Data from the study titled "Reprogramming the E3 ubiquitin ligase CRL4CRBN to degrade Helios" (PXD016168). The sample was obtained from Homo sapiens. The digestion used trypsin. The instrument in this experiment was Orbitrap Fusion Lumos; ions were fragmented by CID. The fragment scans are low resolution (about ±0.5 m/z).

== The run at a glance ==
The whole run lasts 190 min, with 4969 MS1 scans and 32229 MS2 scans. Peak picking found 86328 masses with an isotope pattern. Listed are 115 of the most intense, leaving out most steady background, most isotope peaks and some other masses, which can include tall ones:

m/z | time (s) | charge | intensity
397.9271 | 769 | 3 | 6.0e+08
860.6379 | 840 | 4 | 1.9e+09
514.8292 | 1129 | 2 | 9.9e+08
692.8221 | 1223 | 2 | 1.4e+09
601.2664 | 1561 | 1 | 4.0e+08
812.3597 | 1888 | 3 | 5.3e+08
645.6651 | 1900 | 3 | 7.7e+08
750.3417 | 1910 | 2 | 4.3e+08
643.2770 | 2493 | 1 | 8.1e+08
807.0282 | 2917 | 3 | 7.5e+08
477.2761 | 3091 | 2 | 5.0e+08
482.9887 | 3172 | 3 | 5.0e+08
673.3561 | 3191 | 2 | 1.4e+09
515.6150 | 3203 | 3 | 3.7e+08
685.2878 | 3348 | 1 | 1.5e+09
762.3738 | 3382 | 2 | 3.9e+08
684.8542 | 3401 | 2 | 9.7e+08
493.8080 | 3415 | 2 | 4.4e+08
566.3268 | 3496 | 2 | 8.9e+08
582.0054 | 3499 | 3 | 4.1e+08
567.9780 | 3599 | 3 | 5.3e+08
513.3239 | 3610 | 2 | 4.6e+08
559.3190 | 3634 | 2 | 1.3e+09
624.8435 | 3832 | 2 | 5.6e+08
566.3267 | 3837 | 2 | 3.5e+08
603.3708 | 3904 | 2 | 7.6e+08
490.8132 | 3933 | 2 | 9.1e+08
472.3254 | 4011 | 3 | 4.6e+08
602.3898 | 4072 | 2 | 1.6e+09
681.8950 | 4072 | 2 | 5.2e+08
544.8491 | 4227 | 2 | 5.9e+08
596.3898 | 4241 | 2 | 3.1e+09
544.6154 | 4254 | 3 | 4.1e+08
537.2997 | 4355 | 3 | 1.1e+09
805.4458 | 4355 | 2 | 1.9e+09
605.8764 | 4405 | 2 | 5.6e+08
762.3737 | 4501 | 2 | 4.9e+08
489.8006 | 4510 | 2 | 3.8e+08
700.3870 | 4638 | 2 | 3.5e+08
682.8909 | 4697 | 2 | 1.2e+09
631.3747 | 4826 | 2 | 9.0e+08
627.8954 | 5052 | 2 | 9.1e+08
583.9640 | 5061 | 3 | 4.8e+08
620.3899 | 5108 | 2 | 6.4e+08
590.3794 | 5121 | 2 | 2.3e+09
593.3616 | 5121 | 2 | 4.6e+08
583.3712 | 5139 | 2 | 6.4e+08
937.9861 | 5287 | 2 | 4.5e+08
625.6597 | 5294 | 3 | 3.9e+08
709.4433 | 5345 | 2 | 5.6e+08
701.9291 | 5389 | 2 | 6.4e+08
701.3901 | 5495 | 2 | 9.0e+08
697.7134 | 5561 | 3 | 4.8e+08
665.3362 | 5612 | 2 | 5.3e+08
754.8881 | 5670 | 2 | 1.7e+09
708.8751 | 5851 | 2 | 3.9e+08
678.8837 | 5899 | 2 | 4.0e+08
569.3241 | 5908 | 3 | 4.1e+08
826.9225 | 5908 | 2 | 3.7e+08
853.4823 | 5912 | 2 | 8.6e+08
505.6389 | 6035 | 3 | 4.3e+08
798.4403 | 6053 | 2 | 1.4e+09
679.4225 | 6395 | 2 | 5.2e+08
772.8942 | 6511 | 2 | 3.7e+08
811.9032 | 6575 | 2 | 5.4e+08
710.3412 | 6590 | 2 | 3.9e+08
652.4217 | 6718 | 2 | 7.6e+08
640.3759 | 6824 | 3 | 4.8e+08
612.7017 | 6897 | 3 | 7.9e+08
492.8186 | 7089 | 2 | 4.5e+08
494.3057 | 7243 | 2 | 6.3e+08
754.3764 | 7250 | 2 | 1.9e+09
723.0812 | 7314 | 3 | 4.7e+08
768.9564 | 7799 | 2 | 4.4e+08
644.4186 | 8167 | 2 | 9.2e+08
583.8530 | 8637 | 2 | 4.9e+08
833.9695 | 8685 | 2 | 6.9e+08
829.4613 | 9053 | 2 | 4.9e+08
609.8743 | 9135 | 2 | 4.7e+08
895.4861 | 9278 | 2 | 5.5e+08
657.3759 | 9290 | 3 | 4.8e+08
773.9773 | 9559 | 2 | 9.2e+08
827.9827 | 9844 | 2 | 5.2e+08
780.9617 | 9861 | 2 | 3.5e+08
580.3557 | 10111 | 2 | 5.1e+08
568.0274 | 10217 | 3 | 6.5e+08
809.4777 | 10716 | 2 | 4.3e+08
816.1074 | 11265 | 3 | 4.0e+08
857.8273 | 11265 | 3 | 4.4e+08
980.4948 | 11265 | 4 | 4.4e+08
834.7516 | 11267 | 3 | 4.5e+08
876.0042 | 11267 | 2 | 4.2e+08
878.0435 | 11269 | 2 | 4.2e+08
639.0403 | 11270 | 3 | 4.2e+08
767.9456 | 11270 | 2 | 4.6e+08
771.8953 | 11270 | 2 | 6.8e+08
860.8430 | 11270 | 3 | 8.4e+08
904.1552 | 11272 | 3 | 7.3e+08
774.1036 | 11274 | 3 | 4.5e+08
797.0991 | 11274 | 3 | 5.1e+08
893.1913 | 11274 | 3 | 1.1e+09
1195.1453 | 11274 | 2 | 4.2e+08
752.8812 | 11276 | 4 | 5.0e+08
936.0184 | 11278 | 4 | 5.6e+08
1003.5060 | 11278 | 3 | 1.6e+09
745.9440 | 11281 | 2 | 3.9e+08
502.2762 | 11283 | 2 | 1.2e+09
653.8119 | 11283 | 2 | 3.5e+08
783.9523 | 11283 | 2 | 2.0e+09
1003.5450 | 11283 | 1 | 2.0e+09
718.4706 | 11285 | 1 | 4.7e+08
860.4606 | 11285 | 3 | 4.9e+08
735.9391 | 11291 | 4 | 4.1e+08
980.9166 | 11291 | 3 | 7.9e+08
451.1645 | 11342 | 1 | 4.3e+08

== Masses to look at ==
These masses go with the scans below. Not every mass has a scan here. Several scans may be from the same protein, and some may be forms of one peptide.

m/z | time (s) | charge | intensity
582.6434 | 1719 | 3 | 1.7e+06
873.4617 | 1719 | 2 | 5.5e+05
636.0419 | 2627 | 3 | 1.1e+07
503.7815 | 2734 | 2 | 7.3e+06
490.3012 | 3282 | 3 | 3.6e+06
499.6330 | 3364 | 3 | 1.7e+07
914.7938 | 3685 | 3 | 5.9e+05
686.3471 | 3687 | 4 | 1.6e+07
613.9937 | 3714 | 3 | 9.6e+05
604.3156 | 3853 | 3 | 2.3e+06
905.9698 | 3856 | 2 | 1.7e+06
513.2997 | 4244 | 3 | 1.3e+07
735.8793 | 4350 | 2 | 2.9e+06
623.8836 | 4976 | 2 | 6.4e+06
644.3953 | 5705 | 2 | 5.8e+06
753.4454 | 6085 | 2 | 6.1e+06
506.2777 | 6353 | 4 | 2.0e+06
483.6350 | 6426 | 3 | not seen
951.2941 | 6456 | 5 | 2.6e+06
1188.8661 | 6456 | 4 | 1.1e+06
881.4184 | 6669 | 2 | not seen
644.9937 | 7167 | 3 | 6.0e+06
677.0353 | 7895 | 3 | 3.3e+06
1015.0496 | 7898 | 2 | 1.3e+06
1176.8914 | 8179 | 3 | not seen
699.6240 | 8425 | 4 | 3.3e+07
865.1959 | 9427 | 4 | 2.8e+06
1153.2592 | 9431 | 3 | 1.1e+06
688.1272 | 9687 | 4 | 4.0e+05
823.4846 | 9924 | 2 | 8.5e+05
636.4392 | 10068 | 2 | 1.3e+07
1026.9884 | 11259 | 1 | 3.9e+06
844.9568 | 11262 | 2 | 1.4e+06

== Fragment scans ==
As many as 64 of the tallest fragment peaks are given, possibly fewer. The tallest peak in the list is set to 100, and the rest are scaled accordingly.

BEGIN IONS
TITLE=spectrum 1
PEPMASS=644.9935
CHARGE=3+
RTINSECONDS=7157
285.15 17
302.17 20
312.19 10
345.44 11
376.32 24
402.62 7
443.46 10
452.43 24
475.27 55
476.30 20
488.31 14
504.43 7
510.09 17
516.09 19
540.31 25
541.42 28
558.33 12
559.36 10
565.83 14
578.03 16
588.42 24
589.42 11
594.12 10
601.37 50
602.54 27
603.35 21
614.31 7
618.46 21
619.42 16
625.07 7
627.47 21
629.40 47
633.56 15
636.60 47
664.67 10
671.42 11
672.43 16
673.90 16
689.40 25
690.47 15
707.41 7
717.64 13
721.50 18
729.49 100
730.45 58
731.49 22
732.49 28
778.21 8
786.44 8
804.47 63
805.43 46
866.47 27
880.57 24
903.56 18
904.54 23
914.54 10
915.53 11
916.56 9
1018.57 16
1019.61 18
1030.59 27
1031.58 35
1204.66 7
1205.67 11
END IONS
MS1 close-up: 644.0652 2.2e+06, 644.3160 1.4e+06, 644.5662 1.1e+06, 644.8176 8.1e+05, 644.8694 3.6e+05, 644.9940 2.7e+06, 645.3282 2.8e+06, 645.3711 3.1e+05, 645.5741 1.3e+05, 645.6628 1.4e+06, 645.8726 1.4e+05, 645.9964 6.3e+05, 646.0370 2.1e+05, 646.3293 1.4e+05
Fragment ions:
302.17,y7+++
312.19,y2+
345.44,y5++
452.43,y7++
475.27,y3+
476.30,y3+ isotope
488.31,b2+
510.09,y8++
516.09,b6++
588.42,y4+
589.42,y4+ isotope
601.37,b3+
671.42,y5-H2O+
672.43,y5-NH3+
689.40,y5+
690.47,y5+ isotope
729.49,b4+
730.45,b4+ isotope
786.44,y6-H2O+
804.47,y6+
903.56,y7+
915.53,b5+
1018.57,y8+
1030.59,b6+
1204.66,y9+
Sequence: (tmt)-EEIQWDVDTIYHR
Conf.: high, 99%
Next best: none close

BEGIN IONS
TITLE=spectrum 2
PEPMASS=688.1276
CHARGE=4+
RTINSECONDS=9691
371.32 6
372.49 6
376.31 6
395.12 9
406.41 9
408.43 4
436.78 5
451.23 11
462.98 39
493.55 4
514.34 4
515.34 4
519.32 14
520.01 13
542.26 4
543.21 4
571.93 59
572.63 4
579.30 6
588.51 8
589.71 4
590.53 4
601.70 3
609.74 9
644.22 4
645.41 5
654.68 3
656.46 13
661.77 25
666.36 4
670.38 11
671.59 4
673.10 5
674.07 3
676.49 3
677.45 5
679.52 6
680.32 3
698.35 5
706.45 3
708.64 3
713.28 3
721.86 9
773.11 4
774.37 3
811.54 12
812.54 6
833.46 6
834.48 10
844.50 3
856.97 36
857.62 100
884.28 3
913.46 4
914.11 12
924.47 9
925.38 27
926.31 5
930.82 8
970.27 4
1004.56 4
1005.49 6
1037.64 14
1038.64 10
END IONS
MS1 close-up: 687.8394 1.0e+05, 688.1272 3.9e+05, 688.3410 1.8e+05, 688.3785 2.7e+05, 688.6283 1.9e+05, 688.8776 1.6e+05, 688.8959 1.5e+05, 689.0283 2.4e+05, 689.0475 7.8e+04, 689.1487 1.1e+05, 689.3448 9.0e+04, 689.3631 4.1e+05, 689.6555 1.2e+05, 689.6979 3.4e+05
Fragment ions:
376.31,y1+
406.41,b5++
462.98,b6++
571.93,y14+++
588.51,y3+
609.74,y15+++
670.38,a4+
698.35,b4+
708.64,y11++
773.11,y12++
811.54,b5+
812.54,b5+ isotope
856.97,y14++
924.47,b6+
970.27,y16++
1037.64,b7+
1038.64,b7+ isotope
Sequence: (tmt)-AYSM(ox)ILLPAEEEATLGARPDK(tmt)
Conf.: high, 99%
Next best: none close

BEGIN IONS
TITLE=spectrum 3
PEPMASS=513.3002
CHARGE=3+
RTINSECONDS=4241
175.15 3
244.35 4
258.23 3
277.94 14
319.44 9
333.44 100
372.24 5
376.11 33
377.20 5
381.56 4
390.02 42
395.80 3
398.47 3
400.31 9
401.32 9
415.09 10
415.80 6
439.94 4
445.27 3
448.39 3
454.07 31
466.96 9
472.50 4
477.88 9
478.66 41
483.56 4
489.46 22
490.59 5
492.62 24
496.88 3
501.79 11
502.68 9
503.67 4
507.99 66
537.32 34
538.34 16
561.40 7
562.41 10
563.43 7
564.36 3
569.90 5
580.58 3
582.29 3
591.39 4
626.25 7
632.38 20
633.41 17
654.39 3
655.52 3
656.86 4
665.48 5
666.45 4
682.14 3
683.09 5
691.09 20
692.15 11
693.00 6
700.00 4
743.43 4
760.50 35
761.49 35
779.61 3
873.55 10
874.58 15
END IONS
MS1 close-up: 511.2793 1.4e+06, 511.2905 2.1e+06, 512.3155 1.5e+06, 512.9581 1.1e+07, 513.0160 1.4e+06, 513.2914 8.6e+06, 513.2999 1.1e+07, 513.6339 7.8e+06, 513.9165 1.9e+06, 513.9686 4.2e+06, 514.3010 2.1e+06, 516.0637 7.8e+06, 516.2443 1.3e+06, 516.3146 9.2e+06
Fragment ions:
175.15,y1+
333.44,b4++
390.02,b5++
400.31,b2+
401.32,y3+
454.07,b6++
489.46,b7++
537.32,b3+
538.34,b3+ isotope
632.38,y5+
665.48,b4+
743.43,y6-NH3+
760.50,y6+
873.55,y7+
Sequence: (tmt)-AVHQIQAC(cam)LLR
Conf.: high, 99%
Next best: none close

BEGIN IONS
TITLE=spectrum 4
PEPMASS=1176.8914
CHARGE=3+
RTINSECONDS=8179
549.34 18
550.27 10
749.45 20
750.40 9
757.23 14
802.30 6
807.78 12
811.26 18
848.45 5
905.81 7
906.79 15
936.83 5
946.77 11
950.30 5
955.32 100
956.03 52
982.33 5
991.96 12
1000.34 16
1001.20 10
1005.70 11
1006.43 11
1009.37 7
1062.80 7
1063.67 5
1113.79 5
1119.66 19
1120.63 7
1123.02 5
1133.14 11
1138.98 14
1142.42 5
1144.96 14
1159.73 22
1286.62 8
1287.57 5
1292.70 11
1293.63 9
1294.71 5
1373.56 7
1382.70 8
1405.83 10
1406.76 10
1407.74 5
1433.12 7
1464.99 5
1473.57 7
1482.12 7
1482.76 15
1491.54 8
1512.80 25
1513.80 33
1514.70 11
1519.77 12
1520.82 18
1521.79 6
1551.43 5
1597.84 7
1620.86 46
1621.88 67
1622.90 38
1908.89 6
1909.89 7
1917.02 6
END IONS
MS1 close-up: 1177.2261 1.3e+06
Fragment ions:
549.34,y5+
749.45,y7+
750.40,y7+ isotope
757.23,y14++
811.26,b14++
906.79,y17++
955.32,y18++
1000.34,b18-H2O++
1005.70,y19++
1062.80,y20++
1119.66,y11+
1120.63,y11+ isotope
1159.73,y22-H2O++
1286.62,y12+
1287.57,y12+ isotope
1292.70,b11+
1293.63,b11+ isotope
1405.83,b12+
1406.76,b12+ isotope
1512.80,y14+
1519.77,b13+
1620.86,b14+
1908.89,y18+
1909.89,y18+ isotope
Sequence: (tmt)-AEFPSSGSNSVLNTPPTTPES(ph)PSSVTVTEGSR
Conf.: medium, 80%
Next best: none close

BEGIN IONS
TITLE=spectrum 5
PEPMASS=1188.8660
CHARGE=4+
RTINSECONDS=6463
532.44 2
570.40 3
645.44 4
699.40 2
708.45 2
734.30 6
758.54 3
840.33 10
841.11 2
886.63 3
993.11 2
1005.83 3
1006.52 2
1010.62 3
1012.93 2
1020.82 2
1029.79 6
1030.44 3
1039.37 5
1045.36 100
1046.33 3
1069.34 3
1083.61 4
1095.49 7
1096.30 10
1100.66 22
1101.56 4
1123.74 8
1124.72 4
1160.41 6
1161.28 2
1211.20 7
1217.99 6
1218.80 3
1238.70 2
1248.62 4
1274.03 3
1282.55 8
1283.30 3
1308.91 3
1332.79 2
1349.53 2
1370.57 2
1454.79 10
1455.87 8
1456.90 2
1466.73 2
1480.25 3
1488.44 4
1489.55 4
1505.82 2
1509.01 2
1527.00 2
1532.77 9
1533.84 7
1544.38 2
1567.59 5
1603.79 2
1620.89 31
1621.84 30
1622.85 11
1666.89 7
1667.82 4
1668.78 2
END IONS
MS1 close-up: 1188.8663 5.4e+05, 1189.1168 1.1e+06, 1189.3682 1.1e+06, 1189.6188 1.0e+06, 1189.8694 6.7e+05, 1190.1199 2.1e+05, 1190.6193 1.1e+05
Fragment ions:
532.44,b4+
645.44,b5+
708.45,y5+
758.54,b6+
886.63,b7+
1010.62,y8+
1045.36,y23+++
1069.34,y16++
1100.66,b25+++
1123.74,y9+
1124.72,y9+ isotope
1238.70,y10+
1308.91,b21++
1454.79,y12+
1455.87,y12+ isotope
1505.82,b13+
1603.79,b14-NH3+
1620.89,b14+
1621.84,b14+ isotope
1666.89,y14+
1667.82,y14+ isotope
Sequence: (tmt)-SGSALLQSQSSTEDPK(tmt)DEPAELK(tmt)PDSEDLSSQSSASK(tmt)
Conf.: fairly high, 90%
Next best: none close

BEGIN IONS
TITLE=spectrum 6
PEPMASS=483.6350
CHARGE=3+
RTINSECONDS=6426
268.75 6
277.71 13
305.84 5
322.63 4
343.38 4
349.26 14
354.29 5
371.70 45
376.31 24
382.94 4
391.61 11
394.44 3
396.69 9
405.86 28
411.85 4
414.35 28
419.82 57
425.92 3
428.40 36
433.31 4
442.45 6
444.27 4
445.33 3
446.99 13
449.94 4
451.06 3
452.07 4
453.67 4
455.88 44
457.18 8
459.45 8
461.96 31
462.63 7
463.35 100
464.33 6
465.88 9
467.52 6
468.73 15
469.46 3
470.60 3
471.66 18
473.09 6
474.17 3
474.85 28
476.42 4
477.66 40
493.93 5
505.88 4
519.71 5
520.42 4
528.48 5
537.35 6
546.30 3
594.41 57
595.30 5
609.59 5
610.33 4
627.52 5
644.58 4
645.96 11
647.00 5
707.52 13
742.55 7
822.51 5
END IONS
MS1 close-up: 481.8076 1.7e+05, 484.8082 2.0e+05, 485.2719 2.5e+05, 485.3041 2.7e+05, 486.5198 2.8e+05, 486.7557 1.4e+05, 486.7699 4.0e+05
Fragment ions:
343.38,b1+
354.29,y4++
371.70,b5++
376.31,y1+
428.40,a2+
461.96,y6++
477.66,precursor-H2O+++
707.52,y4+
742.55,b5+
Sequence: (tmt)-LLATNPSFK(tmt)
Conf.: fairly high, 85%
Next best: (tmt)-LLATNPFSK(tmt) [very low, 10%]

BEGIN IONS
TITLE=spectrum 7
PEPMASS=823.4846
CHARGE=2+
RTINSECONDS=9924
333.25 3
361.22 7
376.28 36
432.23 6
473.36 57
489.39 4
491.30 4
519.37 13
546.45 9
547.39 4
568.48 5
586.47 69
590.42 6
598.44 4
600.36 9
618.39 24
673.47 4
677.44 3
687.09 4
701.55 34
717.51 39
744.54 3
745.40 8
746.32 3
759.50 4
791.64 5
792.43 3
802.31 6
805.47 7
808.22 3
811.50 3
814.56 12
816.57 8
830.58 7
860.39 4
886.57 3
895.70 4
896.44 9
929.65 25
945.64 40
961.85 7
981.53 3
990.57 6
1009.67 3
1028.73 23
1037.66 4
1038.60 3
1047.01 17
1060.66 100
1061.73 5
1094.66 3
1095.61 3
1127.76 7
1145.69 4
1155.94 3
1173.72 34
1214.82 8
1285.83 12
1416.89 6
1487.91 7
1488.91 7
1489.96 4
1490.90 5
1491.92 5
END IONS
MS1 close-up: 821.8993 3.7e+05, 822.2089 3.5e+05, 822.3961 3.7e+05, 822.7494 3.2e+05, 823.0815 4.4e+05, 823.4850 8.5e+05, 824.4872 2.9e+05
Fragment ions:
333.25,a1+
361.22,b1+
376.28,y1+
432.23,b2+
473.36,y2+
491.30,a3+
519.37,b3+
568.48,y3-H2O+
586.47,y3+
590.42,a4+
600.36,b4-H2O+
618.39,b4+
701.55,y4+
717.51,b5+
814.56,precursor-H2O++
816.57,y5+
830.58,b6+
929.65,y6+
945.64,b7+
1028.73,y7+
1060.66,b8+
1061.73,b8+ isotope
1127.76,y8+
1145.69,a9+
1173.72,b9+
1214.82,y9+
1285.83,y10+
Sequence: (tmt)-MASVVIDDLPK(tmt)
Conf.: high, 99%
Next best: none close

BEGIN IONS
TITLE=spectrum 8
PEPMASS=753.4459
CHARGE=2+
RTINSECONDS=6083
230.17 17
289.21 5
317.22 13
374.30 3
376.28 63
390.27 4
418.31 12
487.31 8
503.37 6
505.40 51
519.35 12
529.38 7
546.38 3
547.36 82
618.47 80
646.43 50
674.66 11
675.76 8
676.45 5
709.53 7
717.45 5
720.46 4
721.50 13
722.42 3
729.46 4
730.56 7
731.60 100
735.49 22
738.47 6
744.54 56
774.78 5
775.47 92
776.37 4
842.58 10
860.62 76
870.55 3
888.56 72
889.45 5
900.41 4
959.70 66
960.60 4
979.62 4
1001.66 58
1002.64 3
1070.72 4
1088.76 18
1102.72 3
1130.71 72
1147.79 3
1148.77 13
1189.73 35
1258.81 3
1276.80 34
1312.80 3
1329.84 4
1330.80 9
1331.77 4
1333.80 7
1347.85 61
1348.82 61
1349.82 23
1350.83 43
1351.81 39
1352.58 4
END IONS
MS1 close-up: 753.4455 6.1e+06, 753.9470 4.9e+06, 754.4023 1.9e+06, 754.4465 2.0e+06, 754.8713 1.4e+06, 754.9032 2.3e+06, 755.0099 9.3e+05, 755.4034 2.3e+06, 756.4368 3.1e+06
Fragment ions:
289.21,a1+
317.22,b1+
376.28,y1+
390.27,a2+
418.31,b2+
487.31,y2-H2O+
505.40,y2+
519.35,a3+
529.38,b3-H2O+
547.36,b3+
618.47,y3+
646.43,b4+
731.60,y4+
744.54,precursor-H2O++
775.47,b5+
776.37,b5+ isotope
842.58,y5-H2O+
860.62,y5+
870.55,b6-H2O+
888.56,b6+
889.45,b6+ isotope
959.70,y6+
960.60,y6+ isotope
1001.66,b7+
1002.64,b7+ isotope
1070.72,y7-H2O+
1088.76,y7+
1102.72,a8+
1130.71,b8+
1189.73,y8+
Sequence: (tmt)-STEVEILEK(tmt)
Conf.: high, 99%
Next best: none close

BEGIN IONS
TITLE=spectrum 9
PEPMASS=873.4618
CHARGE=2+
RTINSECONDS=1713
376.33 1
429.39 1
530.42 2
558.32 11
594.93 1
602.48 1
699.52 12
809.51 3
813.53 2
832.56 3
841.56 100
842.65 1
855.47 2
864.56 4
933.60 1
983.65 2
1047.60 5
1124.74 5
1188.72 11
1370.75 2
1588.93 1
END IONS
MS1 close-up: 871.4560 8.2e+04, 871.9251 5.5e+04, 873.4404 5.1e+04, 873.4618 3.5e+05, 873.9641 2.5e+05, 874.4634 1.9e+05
Fragment ions:
376.33,y1+
429.39,b3+
530.42,a4+
558.32,b4+
602.48,y3+
699.52,y4+
813.53,b7+
864.56,precursor-H2O++
933.60,y6+
1047.60,b9+
1188.72,y9+
1370.75,b12+
Sequence: (tmt)-AAGEPGTSM(ox)PPEK(tmt)
Conf.: high, 99%
Next best: none close

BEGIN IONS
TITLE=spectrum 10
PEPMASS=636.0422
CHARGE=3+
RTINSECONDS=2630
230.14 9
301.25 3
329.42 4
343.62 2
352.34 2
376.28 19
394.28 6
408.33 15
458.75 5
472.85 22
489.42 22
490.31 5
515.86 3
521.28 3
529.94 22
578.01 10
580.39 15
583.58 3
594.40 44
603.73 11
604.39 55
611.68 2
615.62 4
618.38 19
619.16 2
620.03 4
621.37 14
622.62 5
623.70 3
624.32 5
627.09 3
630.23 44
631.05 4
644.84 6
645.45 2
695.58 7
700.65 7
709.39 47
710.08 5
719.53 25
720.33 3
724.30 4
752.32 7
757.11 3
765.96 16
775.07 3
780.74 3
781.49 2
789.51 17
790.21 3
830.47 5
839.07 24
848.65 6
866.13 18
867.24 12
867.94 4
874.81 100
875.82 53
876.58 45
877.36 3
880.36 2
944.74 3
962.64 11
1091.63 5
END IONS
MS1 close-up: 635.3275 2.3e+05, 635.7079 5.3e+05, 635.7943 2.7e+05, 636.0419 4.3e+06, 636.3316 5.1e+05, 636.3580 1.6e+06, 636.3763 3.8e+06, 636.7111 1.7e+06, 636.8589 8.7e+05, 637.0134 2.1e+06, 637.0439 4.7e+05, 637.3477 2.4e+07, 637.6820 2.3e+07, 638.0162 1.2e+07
Fragment ions:
301.25,a1+
329.42,b1+
376.28,y1+
408.33,b3++
472.85,b4++ or y6-H2O++
489.42,y2+
490.31,y2+ isotope
529.94,b5++
594.40,b6++
618.38,y3+
630.23,precursor-H2O+++
644.84,b7++
709.39,b8++
719.53,y4+
765.96,b9++
789.51,y9++
848.65,y5+
944.74,b4+
962.64,y6+
1091.63,y7+
Sequence: (tmt)-VK(tmt)EENETEIK(tmt)
Conf.: high, 99%
Next best: none close

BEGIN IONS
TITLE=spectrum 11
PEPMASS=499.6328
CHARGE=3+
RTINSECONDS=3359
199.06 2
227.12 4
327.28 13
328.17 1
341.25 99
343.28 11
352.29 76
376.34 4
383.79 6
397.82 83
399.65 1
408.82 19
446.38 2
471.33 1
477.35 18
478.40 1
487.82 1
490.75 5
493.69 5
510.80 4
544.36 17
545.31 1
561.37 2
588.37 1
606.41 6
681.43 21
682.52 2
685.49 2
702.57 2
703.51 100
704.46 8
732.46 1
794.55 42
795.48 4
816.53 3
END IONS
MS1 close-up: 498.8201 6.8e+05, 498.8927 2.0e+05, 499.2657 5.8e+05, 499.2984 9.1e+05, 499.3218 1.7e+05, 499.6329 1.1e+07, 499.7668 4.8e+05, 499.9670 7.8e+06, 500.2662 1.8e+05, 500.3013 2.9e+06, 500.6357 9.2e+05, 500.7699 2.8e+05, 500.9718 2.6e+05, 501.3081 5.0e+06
Fragment ions:
341.25,b4++
343.28,y4-H2O++
352.29,y4++
376.34,y1+
397.82,b5++
408.82,y5++
477.35,y2+
478.40,y2+ isotope
493.69,precursor-H2O+++
510.80,b7++
544.36,b3+
545.31,b3+ isotope
606.41,y3+
681.43,b4+
682.52,b4+ isotope
703.51,y4+
704.46,y4+ isotope
794.55,b5+
795.48,b5+ isotope
816.53,y5+
Sequence: (tmt)-SNLHLPETK(tmt)
Conf.: high, 99%
Next best: none close

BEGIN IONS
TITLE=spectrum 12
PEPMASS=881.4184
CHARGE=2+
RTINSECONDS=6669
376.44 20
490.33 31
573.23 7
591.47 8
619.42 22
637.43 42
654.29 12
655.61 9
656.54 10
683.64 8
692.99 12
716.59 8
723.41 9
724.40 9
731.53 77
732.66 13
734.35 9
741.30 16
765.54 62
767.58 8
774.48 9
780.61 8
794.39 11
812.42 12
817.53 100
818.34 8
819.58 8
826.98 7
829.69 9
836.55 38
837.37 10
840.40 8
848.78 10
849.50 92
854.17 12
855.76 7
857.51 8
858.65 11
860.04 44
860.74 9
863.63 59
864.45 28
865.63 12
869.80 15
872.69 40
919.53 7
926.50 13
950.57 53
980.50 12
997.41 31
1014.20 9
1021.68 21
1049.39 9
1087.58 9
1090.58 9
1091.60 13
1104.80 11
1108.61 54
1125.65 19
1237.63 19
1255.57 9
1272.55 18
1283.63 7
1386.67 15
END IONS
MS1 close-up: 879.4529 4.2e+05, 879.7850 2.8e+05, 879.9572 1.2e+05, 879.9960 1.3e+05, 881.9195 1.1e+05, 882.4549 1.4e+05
Fragment ions:
376.44,y1+
490.33,y2+
619.42,y3-H2O+ or y9++
637.43,y3+
654.29,b5+
692.99,y10++
741.30,b6+
765.54,y4+
794.39,b7-H2O+
812.42,b7+
836.55,y5+
837.37,y5+ isotope
872.69,precursor-H2O++
926.50,b8+
950.57,y6+
980.50,b9-NH3+
997.41,b9+
1021.68,y7+
1090.58,y8-H2O+
1091.60,y8-NH3+
1108.61,y8+
1237.63,y9+
1255.57,b11-NH3+
1272.55,b11+
1386.67,b12+
Sequence: DFDFESANAQFNK(tmt)
Conf.: high, 99%
Next best: none close

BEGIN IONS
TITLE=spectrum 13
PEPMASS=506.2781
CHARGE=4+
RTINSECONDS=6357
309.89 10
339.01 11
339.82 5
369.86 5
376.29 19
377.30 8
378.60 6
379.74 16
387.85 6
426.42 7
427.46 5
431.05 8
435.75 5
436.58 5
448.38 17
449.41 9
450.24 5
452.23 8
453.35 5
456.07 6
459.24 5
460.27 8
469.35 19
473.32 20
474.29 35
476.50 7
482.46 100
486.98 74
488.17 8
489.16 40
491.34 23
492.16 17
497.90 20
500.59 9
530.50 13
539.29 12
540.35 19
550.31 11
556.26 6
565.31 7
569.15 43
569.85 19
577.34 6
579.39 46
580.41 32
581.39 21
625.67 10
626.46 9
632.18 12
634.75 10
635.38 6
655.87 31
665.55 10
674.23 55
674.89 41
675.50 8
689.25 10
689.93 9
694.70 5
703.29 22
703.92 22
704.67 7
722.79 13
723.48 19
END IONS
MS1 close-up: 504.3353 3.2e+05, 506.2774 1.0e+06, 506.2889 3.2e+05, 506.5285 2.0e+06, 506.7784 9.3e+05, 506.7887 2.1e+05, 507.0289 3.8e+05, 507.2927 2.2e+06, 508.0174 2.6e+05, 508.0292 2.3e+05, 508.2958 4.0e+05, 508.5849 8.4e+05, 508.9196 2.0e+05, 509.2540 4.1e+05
Fragment ions:
376.29,y1+
448.38,b2+
500.59,y6++
569.15,y7++
579.39,b3+
625.67,y8++ or b9-H2O++
674.23,y9++
722.79,y10++
Sequence: (tmt)-FAMPPIHEDHLEK(tmt)
Conf.: high, 99%
Next best: none close

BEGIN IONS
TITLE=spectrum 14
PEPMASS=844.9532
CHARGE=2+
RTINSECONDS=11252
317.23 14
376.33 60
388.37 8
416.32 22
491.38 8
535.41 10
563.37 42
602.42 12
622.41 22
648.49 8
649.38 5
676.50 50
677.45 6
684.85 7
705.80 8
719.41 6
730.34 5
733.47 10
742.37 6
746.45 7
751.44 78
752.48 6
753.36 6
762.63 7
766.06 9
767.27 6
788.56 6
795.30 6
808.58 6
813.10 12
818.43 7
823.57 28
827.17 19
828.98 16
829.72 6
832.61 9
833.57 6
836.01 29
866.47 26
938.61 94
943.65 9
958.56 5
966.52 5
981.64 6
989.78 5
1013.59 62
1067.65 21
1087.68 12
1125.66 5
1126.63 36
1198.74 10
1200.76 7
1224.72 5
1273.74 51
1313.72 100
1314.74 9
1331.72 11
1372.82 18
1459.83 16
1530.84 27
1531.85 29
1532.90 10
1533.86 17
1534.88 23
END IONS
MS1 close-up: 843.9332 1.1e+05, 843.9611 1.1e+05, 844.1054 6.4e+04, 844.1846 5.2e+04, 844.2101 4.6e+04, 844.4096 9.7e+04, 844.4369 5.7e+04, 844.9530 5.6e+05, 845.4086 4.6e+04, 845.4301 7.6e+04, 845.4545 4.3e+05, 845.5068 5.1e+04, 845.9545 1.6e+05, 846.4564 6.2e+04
Fragment ions:
317.23,b1+
376.33,y1+
388.37,a2+
416.32,b2+
491.38,y2+
535.41,a3+
563.37,b3+
622.41,y3+
648.49,a4+
676.50,b4+
677.45,b4+ isotope
733.47,y4-H2O+
751.44,y4+
752.48,y4+ isotope
823.57,b5+
836.01,precursor-H2O++
866.47,y5+
938.61,b6+
1013.59,y6+
1067.65,b7+
1126.63,y7+
1198.74,b8+
1273.74,y8+
1313.72,b9+
1314.74,b9+ isotope
1372.82,y9+
Sequence: (tmt)-SVFIFDEMDK(tmt)
Conf.: high, 99%
Next best: none close

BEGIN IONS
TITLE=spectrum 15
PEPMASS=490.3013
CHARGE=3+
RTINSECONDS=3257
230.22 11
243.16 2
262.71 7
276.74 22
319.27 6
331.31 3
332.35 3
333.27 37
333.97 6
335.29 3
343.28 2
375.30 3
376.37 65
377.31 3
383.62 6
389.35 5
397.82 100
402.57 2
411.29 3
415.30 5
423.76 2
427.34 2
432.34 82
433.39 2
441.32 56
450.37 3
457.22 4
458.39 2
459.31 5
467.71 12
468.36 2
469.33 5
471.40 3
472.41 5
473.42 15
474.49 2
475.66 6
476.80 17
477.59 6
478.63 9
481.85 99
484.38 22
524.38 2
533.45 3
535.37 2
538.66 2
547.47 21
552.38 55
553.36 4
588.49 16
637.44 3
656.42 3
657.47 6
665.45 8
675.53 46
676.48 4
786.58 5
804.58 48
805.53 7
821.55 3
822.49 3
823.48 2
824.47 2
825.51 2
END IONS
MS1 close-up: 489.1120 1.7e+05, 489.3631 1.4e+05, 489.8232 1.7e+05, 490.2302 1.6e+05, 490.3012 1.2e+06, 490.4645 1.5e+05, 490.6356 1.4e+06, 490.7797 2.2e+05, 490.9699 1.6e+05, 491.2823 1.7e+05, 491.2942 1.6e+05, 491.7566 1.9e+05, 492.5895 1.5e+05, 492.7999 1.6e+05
Fragment ions:
276.74,b3++
333.27,b4++
376.37,y1+
377.31,y1+ isotope
397.82,b5++
415.30,b2+
432.34,b6-H2O++
441.32,b6++
459.31,y6++
471.40,y2-H2O+
472.41,y2-NH3+
481.85,b7-H2O++
484.38,precursor-H2O+++
524.38,a3+
535.37,b3-NH3+
547.47,b8++
552.38,b3+
553.36,b3+ isotope
588.49,y3+
665.45,b4+
675.53,y4+
676.48,y4+ isotope
804.58,y5+
805.53,y5+ isotope
Sequence: (tmt)-ANHIESVIK(tmt)
Conf.: high, 99%
Next best: none close

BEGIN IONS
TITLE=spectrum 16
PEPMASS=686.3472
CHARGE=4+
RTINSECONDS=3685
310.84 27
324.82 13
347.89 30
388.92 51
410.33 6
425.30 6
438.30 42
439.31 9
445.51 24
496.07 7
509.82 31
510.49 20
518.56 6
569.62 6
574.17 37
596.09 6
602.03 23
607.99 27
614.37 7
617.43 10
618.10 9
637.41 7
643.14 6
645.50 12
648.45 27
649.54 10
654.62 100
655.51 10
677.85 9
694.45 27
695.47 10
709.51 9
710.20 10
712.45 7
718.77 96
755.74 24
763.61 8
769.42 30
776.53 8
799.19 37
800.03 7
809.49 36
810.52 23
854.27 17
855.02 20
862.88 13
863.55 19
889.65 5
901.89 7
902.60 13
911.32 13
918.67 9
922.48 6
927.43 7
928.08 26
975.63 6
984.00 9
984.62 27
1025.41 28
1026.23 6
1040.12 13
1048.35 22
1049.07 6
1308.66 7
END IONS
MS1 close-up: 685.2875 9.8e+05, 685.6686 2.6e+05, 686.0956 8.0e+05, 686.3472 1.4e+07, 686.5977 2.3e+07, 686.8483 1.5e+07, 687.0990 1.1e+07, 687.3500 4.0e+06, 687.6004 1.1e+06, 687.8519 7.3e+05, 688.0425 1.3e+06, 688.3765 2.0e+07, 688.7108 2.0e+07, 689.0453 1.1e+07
Fragment ions:
324.82,b4++
347.89,y6++
388.92,b5++
410.33,a2+
425.30,y3+
438.30,b2+
439.31,b2+ isotope
445.51,b6++
509.82,b7++
574.17,b8++
617.43,b9++
637.41,y5+
648.45,b4+
649.54,b4+ isotope
654.62,y12++
694.45,y6+
695.47,y6+ isotope
709.51,b11-H2O++
718.77,b11++
755.74,y14++
769.42,y21+++
776.53,b5+
799.19,y15++
809.49,y7+
862.88,y16++
889.65,b6+
911.32,b15++
918.67,y17-H2O++
922.48,y8+
927.43,y17++
984.00,y18++
1025.41,b17++
1048.35,y19++
Sequence: (tmt)-AHPLQLEQSSDPSNSIDGPDHLR
Conf.: high, 99%
Next best: none close

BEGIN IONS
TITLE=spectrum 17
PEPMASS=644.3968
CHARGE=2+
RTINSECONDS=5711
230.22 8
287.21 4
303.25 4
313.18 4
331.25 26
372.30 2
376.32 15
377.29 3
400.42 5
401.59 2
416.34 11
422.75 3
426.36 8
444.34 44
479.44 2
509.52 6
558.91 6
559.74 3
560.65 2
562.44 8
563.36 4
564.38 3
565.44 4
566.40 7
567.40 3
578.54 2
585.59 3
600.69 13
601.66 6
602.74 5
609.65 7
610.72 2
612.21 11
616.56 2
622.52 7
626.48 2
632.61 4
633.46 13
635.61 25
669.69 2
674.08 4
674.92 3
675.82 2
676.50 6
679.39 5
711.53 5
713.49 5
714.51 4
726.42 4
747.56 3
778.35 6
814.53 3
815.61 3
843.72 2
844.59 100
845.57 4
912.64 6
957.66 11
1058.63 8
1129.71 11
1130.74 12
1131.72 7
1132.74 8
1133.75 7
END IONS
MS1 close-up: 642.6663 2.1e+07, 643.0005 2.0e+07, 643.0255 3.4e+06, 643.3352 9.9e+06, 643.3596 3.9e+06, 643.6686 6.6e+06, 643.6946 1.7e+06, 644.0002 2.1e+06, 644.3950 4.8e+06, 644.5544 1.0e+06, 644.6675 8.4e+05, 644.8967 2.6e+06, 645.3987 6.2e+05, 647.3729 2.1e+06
Fragment ions:
303.25,a1+
331.25,b1+
376.32,y1+
377.29,y1+ isotope
416.34,a2+
426.36,b2-H2O+
444.34,b2+
562.44,y2+
563.36,y2+ isotope
635.61,precursor-H2O++
676.50,y3+
726.42,b5+
747.56,y4+
844.59,y5+
845.57,y5+ isotope
912.64,b6+
957.66,y6+
Sequence: (tmt)-TIPANWK(tmt)
Conf.: high, 99%
Next best: none close

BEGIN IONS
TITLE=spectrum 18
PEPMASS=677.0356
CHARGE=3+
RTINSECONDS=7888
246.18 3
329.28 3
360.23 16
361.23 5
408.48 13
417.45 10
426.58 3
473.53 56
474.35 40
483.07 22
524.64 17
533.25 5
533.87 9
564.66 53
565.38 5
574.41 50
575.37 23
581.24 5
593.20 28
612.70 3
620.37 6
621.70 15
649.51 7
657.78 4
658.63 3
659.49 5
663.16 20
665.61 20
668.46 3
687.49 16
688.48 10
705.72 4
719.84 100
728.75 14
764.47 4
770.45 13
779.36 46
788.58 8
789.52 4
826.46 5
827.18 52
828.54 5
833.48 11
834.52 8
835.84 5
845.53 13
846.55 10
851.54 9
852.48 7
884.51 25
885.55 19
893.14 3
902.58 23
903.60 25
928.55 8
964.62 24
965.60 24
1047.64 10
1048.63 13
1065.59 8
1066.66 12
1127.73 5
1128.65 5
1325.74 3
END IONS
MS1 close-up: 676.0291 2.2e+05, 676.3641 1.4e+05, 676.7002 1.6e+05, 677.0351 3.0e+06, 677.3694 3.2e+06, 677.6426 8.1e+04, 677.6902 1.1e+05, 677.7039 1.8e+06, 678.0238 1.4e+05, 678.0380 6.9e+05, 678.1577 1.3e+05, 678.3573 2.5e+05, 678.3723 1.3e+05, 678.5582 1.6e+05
Fragment ions:
246.18,y2+
329.28,b1+
360.23,y3+
361.23,y3+ isotope
473.53,y4+
483.07,b8++
533.25,y10++
564.66,b9++
574.41,y5+
575.37,y5+ isotope
593.20,b10++
620.37,b4+
621.70,b11++
649.51,a5+
659.49,b5-H2O+
663.16,b12-H2O++
687.49,y6+
705.72,y14++
719.84,b13-H2O++
728.75,b13++
764.47,b6+
779.36,b14++
788.58,y7+
789.52,y7+ isotope
826.46,b15-H2O++
828.54,y8-NH3+
833.48,b7-H2O+
834.52,b7-H2O+ isotope
845.53,y8+
851.54,b7+
902.58,y9+
964.62,b8+
1047.64,y10-H2O+
1048.63,y10-NH3+
1065.59,y10+
1127.73,b9+
Sequence: (tmt)-VYGAGSSLYGGTITINAR
Conf.: high, 99%
Next best: none close

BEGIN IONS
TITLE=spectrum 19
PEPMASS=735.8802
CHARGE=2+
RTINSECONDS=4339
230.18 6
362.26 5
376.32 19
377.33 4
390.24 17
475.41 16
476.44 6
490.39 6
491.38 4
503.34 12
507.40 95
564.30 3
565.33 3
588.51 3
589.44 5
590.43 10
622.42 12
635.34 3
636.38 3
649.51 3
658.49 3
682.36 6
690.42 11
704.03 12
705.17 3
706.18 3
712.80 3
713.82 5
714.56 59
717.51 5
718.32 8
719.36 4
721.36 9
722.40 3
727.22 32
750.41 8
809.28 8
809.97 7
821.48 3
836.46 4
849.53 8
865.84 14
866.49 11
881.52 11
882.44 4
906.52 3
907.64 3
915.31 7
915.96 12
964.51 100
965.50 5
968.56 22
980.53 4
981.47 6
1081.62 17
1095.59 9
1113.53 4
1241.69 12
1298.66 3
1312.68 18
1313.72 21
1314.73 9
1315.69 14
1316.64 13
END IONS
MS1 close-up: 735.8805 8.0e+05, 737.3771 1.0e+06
Fragment ions:
362.26,a1+
376.32,y1+
377.33,y1+ isotope
390.24,b1+
475.41,a2+
490.39,y2-NH3+
503.34,b2+
507.40,y2+
590.43,b3+
622.42,y3+
721.36,y4+
727.22,precursor-H2O++
750.41,b4+
821.48,a5+
849.53,b5+
881.52,y5+
882.44,y5+ isotope
964.51,b6+
965.50,b6+ isotope
968.56,y6+
1081.62,y7+
1095.59,b7+
Sequence: (tmt)-C(cam)LSC(cam)VDMK(tmt)
Conf.: high, 99%
Next best: none close

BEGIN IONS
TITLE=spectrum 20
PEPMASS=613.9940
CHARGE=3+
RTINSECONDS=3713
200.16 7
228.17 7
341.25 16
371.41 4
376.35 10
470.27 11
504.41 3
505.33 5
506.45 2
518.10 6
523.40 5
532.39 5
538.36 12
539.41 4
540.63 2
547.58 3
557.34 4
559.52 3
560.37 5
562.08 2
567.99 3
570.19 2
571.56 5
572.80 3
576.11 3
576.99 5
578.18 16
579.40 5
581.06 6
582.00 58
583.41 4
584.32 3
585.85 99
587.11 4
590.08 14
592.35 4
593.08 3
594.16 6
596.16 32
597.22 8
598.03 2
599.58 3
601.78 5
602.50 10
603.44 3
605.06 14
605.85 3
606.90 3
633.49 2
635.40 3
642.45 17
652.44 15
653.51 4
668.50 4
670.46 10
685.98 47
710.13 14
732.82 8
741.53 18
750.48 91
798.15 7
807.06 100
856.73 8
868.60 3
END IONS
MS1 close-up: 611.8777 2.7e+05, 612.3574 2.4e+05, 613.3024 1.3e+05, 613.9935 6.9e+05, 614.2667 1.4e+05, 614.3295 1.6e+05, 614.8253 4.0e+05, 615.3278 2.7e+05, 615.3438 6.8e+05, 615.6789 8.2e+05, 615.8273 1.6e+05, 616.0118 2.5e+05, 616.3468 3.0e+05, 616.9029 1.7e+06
Fragment ions:
200.16,a2+
228.17,b2+
341.25,b3+
376.35,y1+
470.27,b4+
505.33,y2+
557.34,b5+
585.85,y8++
642.45,y9++ or a6+
652.44,b6-H2O+
653.51,b6-H2O+ isotope
668.50,b12++
670.46,b6+
685.98,y10++
732.82,b13++
741.53,y11-H2O++
750.48,y11++
807.06,y12++
868.60,b8+
Sequence: NLLESIPTHSDQEK(tmt)
Conf.: high, 99%
Next best: none close

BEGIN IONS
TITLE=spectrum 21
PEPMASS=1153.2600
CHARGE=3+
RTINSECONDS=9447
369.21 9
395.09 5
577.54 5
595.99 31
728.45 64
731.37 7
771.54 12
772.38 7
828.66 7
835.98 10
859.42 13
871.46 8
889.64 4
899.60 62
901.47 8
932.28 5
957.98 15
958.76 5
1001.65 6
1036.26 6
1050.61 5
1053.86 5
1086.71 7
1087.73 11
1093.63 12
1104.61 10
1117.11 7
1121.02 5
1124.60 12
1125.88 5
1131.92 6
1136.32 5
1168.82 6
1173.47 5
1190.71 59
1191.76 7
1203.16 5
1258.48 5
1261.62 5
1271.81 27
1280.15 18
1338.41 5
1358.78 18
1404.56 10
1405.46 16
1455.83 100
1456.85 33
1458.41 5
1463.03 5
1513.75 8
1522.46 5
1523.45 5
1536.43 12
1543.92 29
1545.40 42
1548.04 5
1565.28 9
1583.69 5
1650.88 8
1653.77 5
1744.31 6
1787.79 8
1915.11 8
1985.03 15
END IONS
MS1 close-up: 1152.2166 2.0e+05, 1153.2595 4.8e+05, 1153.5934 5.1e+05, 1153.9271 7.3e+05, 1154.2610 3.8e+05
Fragment ions:
369.21,y3+
595.99,y10++
728.45,y13++
731.37,y6+
771.54,b6+
772.38,b6+ isotope
828.66,b7+
835.98,y15++
859.42,y7+
899.60,b8+
957.98,y17++
1001.65,y18++
1050.61,b20++
1053.86,b10+
1093.63,y9+
1124.60,b11+
1125.88,b22-H2O++
1190.71,y10+
1191.76,y10+ isotope
1203.16,y22++
1261.62,y11+
1271.81,b12+
1280.15,y24++
1358.78,y12+
1455.83,y13+
1536.43,b29-H2O++
1543.92,b15+
1545.40,b29++
1565.28,y31++
1915.11,y17+
1985.03,b19-H2O+ or y18-NH3+
Sequence: (tmt)-VGGTNLGAPGAFGQSPFSQPPAPPHQNTFPPR
Conf.: high, 99%
Next best: none close

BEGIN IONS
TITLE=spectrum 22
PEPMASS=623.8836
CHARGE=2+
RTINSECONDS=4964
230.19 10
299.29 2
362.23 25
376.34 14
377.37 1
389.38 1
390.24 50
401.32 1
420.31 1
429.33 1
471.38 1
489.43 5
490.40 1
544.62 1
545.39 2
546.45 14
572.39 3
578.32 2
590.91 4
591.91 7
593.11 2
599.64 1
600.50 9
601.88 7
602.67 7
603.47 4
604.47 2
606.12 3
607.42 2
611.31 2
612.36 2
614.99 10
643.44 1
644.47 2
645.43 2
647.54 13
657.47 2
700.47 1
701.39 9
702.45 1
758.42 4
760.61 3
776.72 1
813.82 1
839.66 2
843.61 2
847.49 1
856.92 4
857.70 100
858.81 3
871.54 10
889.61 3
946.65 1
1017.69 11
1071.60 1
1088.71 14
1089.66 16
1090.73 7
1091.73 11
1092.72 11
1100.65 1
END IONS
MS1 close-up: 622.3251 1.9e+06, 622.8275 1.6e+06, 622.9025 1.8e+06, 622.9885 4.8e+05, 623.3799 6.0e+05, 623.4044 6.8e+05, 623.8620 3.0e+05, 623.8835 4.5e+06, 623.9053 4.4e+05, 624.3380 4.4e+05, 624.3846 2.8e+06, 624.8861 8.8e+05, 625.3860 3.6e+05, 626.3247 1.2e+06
Fragment ions:
362.23,a1+
376.34,y1+
377.37,y1+ isotope
390.24,b1+
489.43,y2+
490.40,y2+ isotope
546.45,y3+
572.39,a3+
600.50,b3+
614.99,precursor-H2O++
647.54,y4+
701.39,b4+
702.45,b4+ isotope
758.42,b5+
760.61,y5+
839.66,y6-H2O+
857.70,y6+
858.81,y6+ isotope
871.54,b6+
Sequence: (tmt)-C(cam)PLTGLK(tmt)
Conf.: high, 99%
Next best: none close

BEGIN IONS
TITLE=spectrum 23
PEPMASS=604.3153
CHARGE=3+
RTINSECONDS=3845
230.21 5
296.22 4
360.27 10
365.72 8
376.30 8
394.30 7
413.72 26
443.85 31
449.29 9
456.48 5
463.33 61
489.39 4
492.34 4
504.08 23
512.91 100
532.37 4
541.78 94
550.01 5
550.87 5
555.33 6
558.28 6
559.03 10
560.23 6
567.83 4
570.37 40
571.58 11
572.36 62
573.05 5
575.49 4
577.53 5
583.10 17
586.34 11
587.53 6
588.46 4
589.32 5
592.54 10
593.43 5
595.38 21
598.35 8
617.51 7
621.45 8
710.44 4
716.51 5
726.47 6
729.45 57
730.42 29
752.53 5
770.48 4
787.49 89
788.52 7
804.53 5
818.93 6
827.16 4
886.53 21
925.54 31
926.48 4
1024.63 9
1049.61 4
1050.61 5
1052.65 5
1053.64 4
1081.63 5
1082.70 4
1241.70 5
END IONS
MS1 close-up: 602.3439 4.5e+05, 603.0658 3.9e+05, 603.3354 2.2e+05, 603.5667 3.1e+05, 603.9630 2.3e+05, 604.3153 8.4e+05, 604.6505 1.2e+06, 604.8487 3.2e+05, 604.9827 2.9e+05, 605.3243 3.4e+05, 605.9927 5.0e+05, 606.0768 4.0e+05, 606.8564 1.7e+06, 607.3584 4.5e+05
Fragment ions:
360.27,y3+
394.30,y7++
413.72,b6++
443.85,y8++
463.33,b7++
504.08,b8-H2O++
512.91,b8++
532.37,b9-H2O++
541.78,y10++ or b9++
570.37,y5+
572.36,a4+
621.45,b10++
710.44,y13-H2O++
726.47,b12++
729.45,b5+
730.42,y6+
787.49,y7+
788.52,y7+ isotope
818.93,b14++
886.53,y8+
925.54,b7+
926.48,b7+ isotope
1024.63,b8+
1081.63,b9+
1241.70,b10+
Sequence: (tmt)-GSPEEPVVGC(cam)PLGQR
Conf.: fairly high, 90%
Next best: none close

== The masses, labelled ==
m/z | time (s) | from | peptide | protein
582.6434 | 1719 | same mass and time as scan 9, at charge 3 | (tmt)-AAGEPGTSM(ox)PPEK(tmt) | RNF20
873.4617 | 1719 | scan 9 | (tmt)-AAGEPGTSM(ox)PPEK(tmt) | RNF20
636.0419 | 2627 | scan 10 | (tmt)-VK(tmt)EENETEIK(tmt) | ARID4B
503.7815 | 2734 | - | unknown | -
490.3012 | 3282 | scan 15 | (tmt)-ANHIESVIK(tmt) | CRYBG1
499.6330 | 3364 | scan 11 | (tmt)-SNLHLPETK(tmt) | CRYBG1
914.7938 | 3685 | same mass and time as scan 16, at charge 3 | (tmt)-AHPLQLEQSSDPSNSIDGPDHLR | TRAPPC8
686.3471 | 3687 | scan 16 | (tmt)-AHPLQLEQSSDPSNSIDGPDHLR | TRAPPC8
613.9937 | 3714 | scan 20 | NLLESIPTHSDQEK(tmt) | ARID4B
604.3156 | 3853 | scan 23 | (tmt)-GSPEEPVVGC(cam)PLGQR | PWWP3A
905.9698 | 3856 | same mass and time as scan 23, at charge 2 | (tmt)-GSPEEPVVGC(cam)PLGQR | PWWP3A
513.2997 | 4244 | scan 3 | (tmt)-AVHQIQAC(cam)LLR | CARMIL2
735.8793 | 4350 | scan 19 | (tmt)-C(cam)LSC(cam)VDMK(tmt) | CARMIL2
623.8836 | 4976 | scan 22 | (tmt)-C(cam)PLTGLK(tmt) | TRAPPC8
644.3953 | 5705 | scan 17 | (tmt)-TIPANWK(tmt) | ARID4B
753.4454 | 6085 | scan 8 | (tmt)-STEVEILEK(tmt) | PWWP3A
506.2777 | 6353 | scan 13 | (tmt)-FAMPPIHEDHLEK(tmt) | CRYBG1
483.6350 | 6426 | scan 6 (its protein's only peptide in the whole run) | (tmt)-LLATNPSFK(tmt) | ARHGEF26 (rests on one peptide)
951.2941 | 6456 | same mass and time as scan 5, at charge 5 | (tmt)-SGSALLQSQSSTEDPK(tmt)DEPAELK(tmt)PDSEDLSSQSSASK(tmt) | RNF20
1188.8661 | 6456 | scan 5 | (tmt)-SGSALLQSQSSTEDPK(tmt)DEPAELK(tmt)PDSEDLSSQSSASK(tmt) | RNF20
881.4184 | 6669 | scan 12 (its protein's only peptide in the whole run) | DFDFESANAQFNK(tmt) | LSM14A (rests on one peptide)
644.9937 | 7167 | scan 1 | (tmt)-EEIQWDVDTIYHR | CARMIL2
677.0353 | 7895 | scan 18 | (tmt)-VYGAGSSLYGGTITINAR | RNF20
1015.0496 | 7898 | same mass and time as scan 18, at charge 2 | (tmt)-VYGAGSSLYGGTITINAR | RNF20
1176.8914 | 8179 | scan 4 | (tmt)-AEFPSSGSNSVLNTPPTTPES(ph)PSSVTVTEGSR (uncertain) | ARID4B, if the peptide is right
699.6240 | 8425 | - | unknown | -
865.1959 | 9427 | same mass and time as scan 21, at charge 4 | (tmt)-VGGTNLGAPGAFGQSPFSQPPAPPHQNTFPPR | FUBP3
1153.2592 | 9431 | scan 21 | (tmt)-VGGTNLGAPGAFGQSPFSQPPAPPHQNTFPPR | FUBP3
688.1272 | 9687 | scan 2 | (tmt)-AYSM(ox)ILLPAEEEATLGARPDK(tmt) | CARMIL2
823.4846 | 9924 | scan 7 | (tmt)-MASVVIDDLPK(tmt) | ERCC6L
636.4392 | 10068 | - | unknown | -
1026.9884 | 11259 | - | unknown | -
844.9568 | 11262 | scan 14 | (tmt)-SVFIFDEMDK(tmt) | TOR1B

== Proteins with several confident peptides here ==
- Scans 1, 2, 3 and 19: 4 peptides of Capping protein, Arp2/3 and myosin-I linker protein 2 (CARMIL2, Q6F5E8). These scans cover residues 175-187, 221-228, 691-701 and 1174-1194 of its 1435 residues.
- Scans 5, 9 and 18: 3 peptides of E3 ubiquitin-protein ligase BRE1A (RNF20, Q5VTR2). These scans cover residues 9-21, 306-323 and 515-551 of its 975 residues.
- Scans 8 and 23: 2 peptides of PWWP domain-containing DNA repair factor 3A (PWWP3A, Q2TAK8). These scans cover residues 53-61 and 539-553 of its 710 residues.
- Scans 10, 17 and 20: 3 peptides of AT-rich interactive domain-containing protein 4B (ARID4B, Q4LE39). These scans cover residues 260-266, 428-437 and 474-487 of its 1312 residues. Scan 4 may belong here too.
- Scans 11, 13 and 15: 3 peptides of Beta/gamma crystallin domain-containing protein 1 (CRYBG1, Q9Y4K1). These scans cover residues 1138-1150, 1347-1355 and 1370-1378 of its 2131 residues.
- Scans 16 and 22: 2 peptides of Trafficking protein particle complex subunit 8 (TRAPPC8, Q9Y2L5). These scans cover residues 297-319 and 943-949 of its 1435 residues.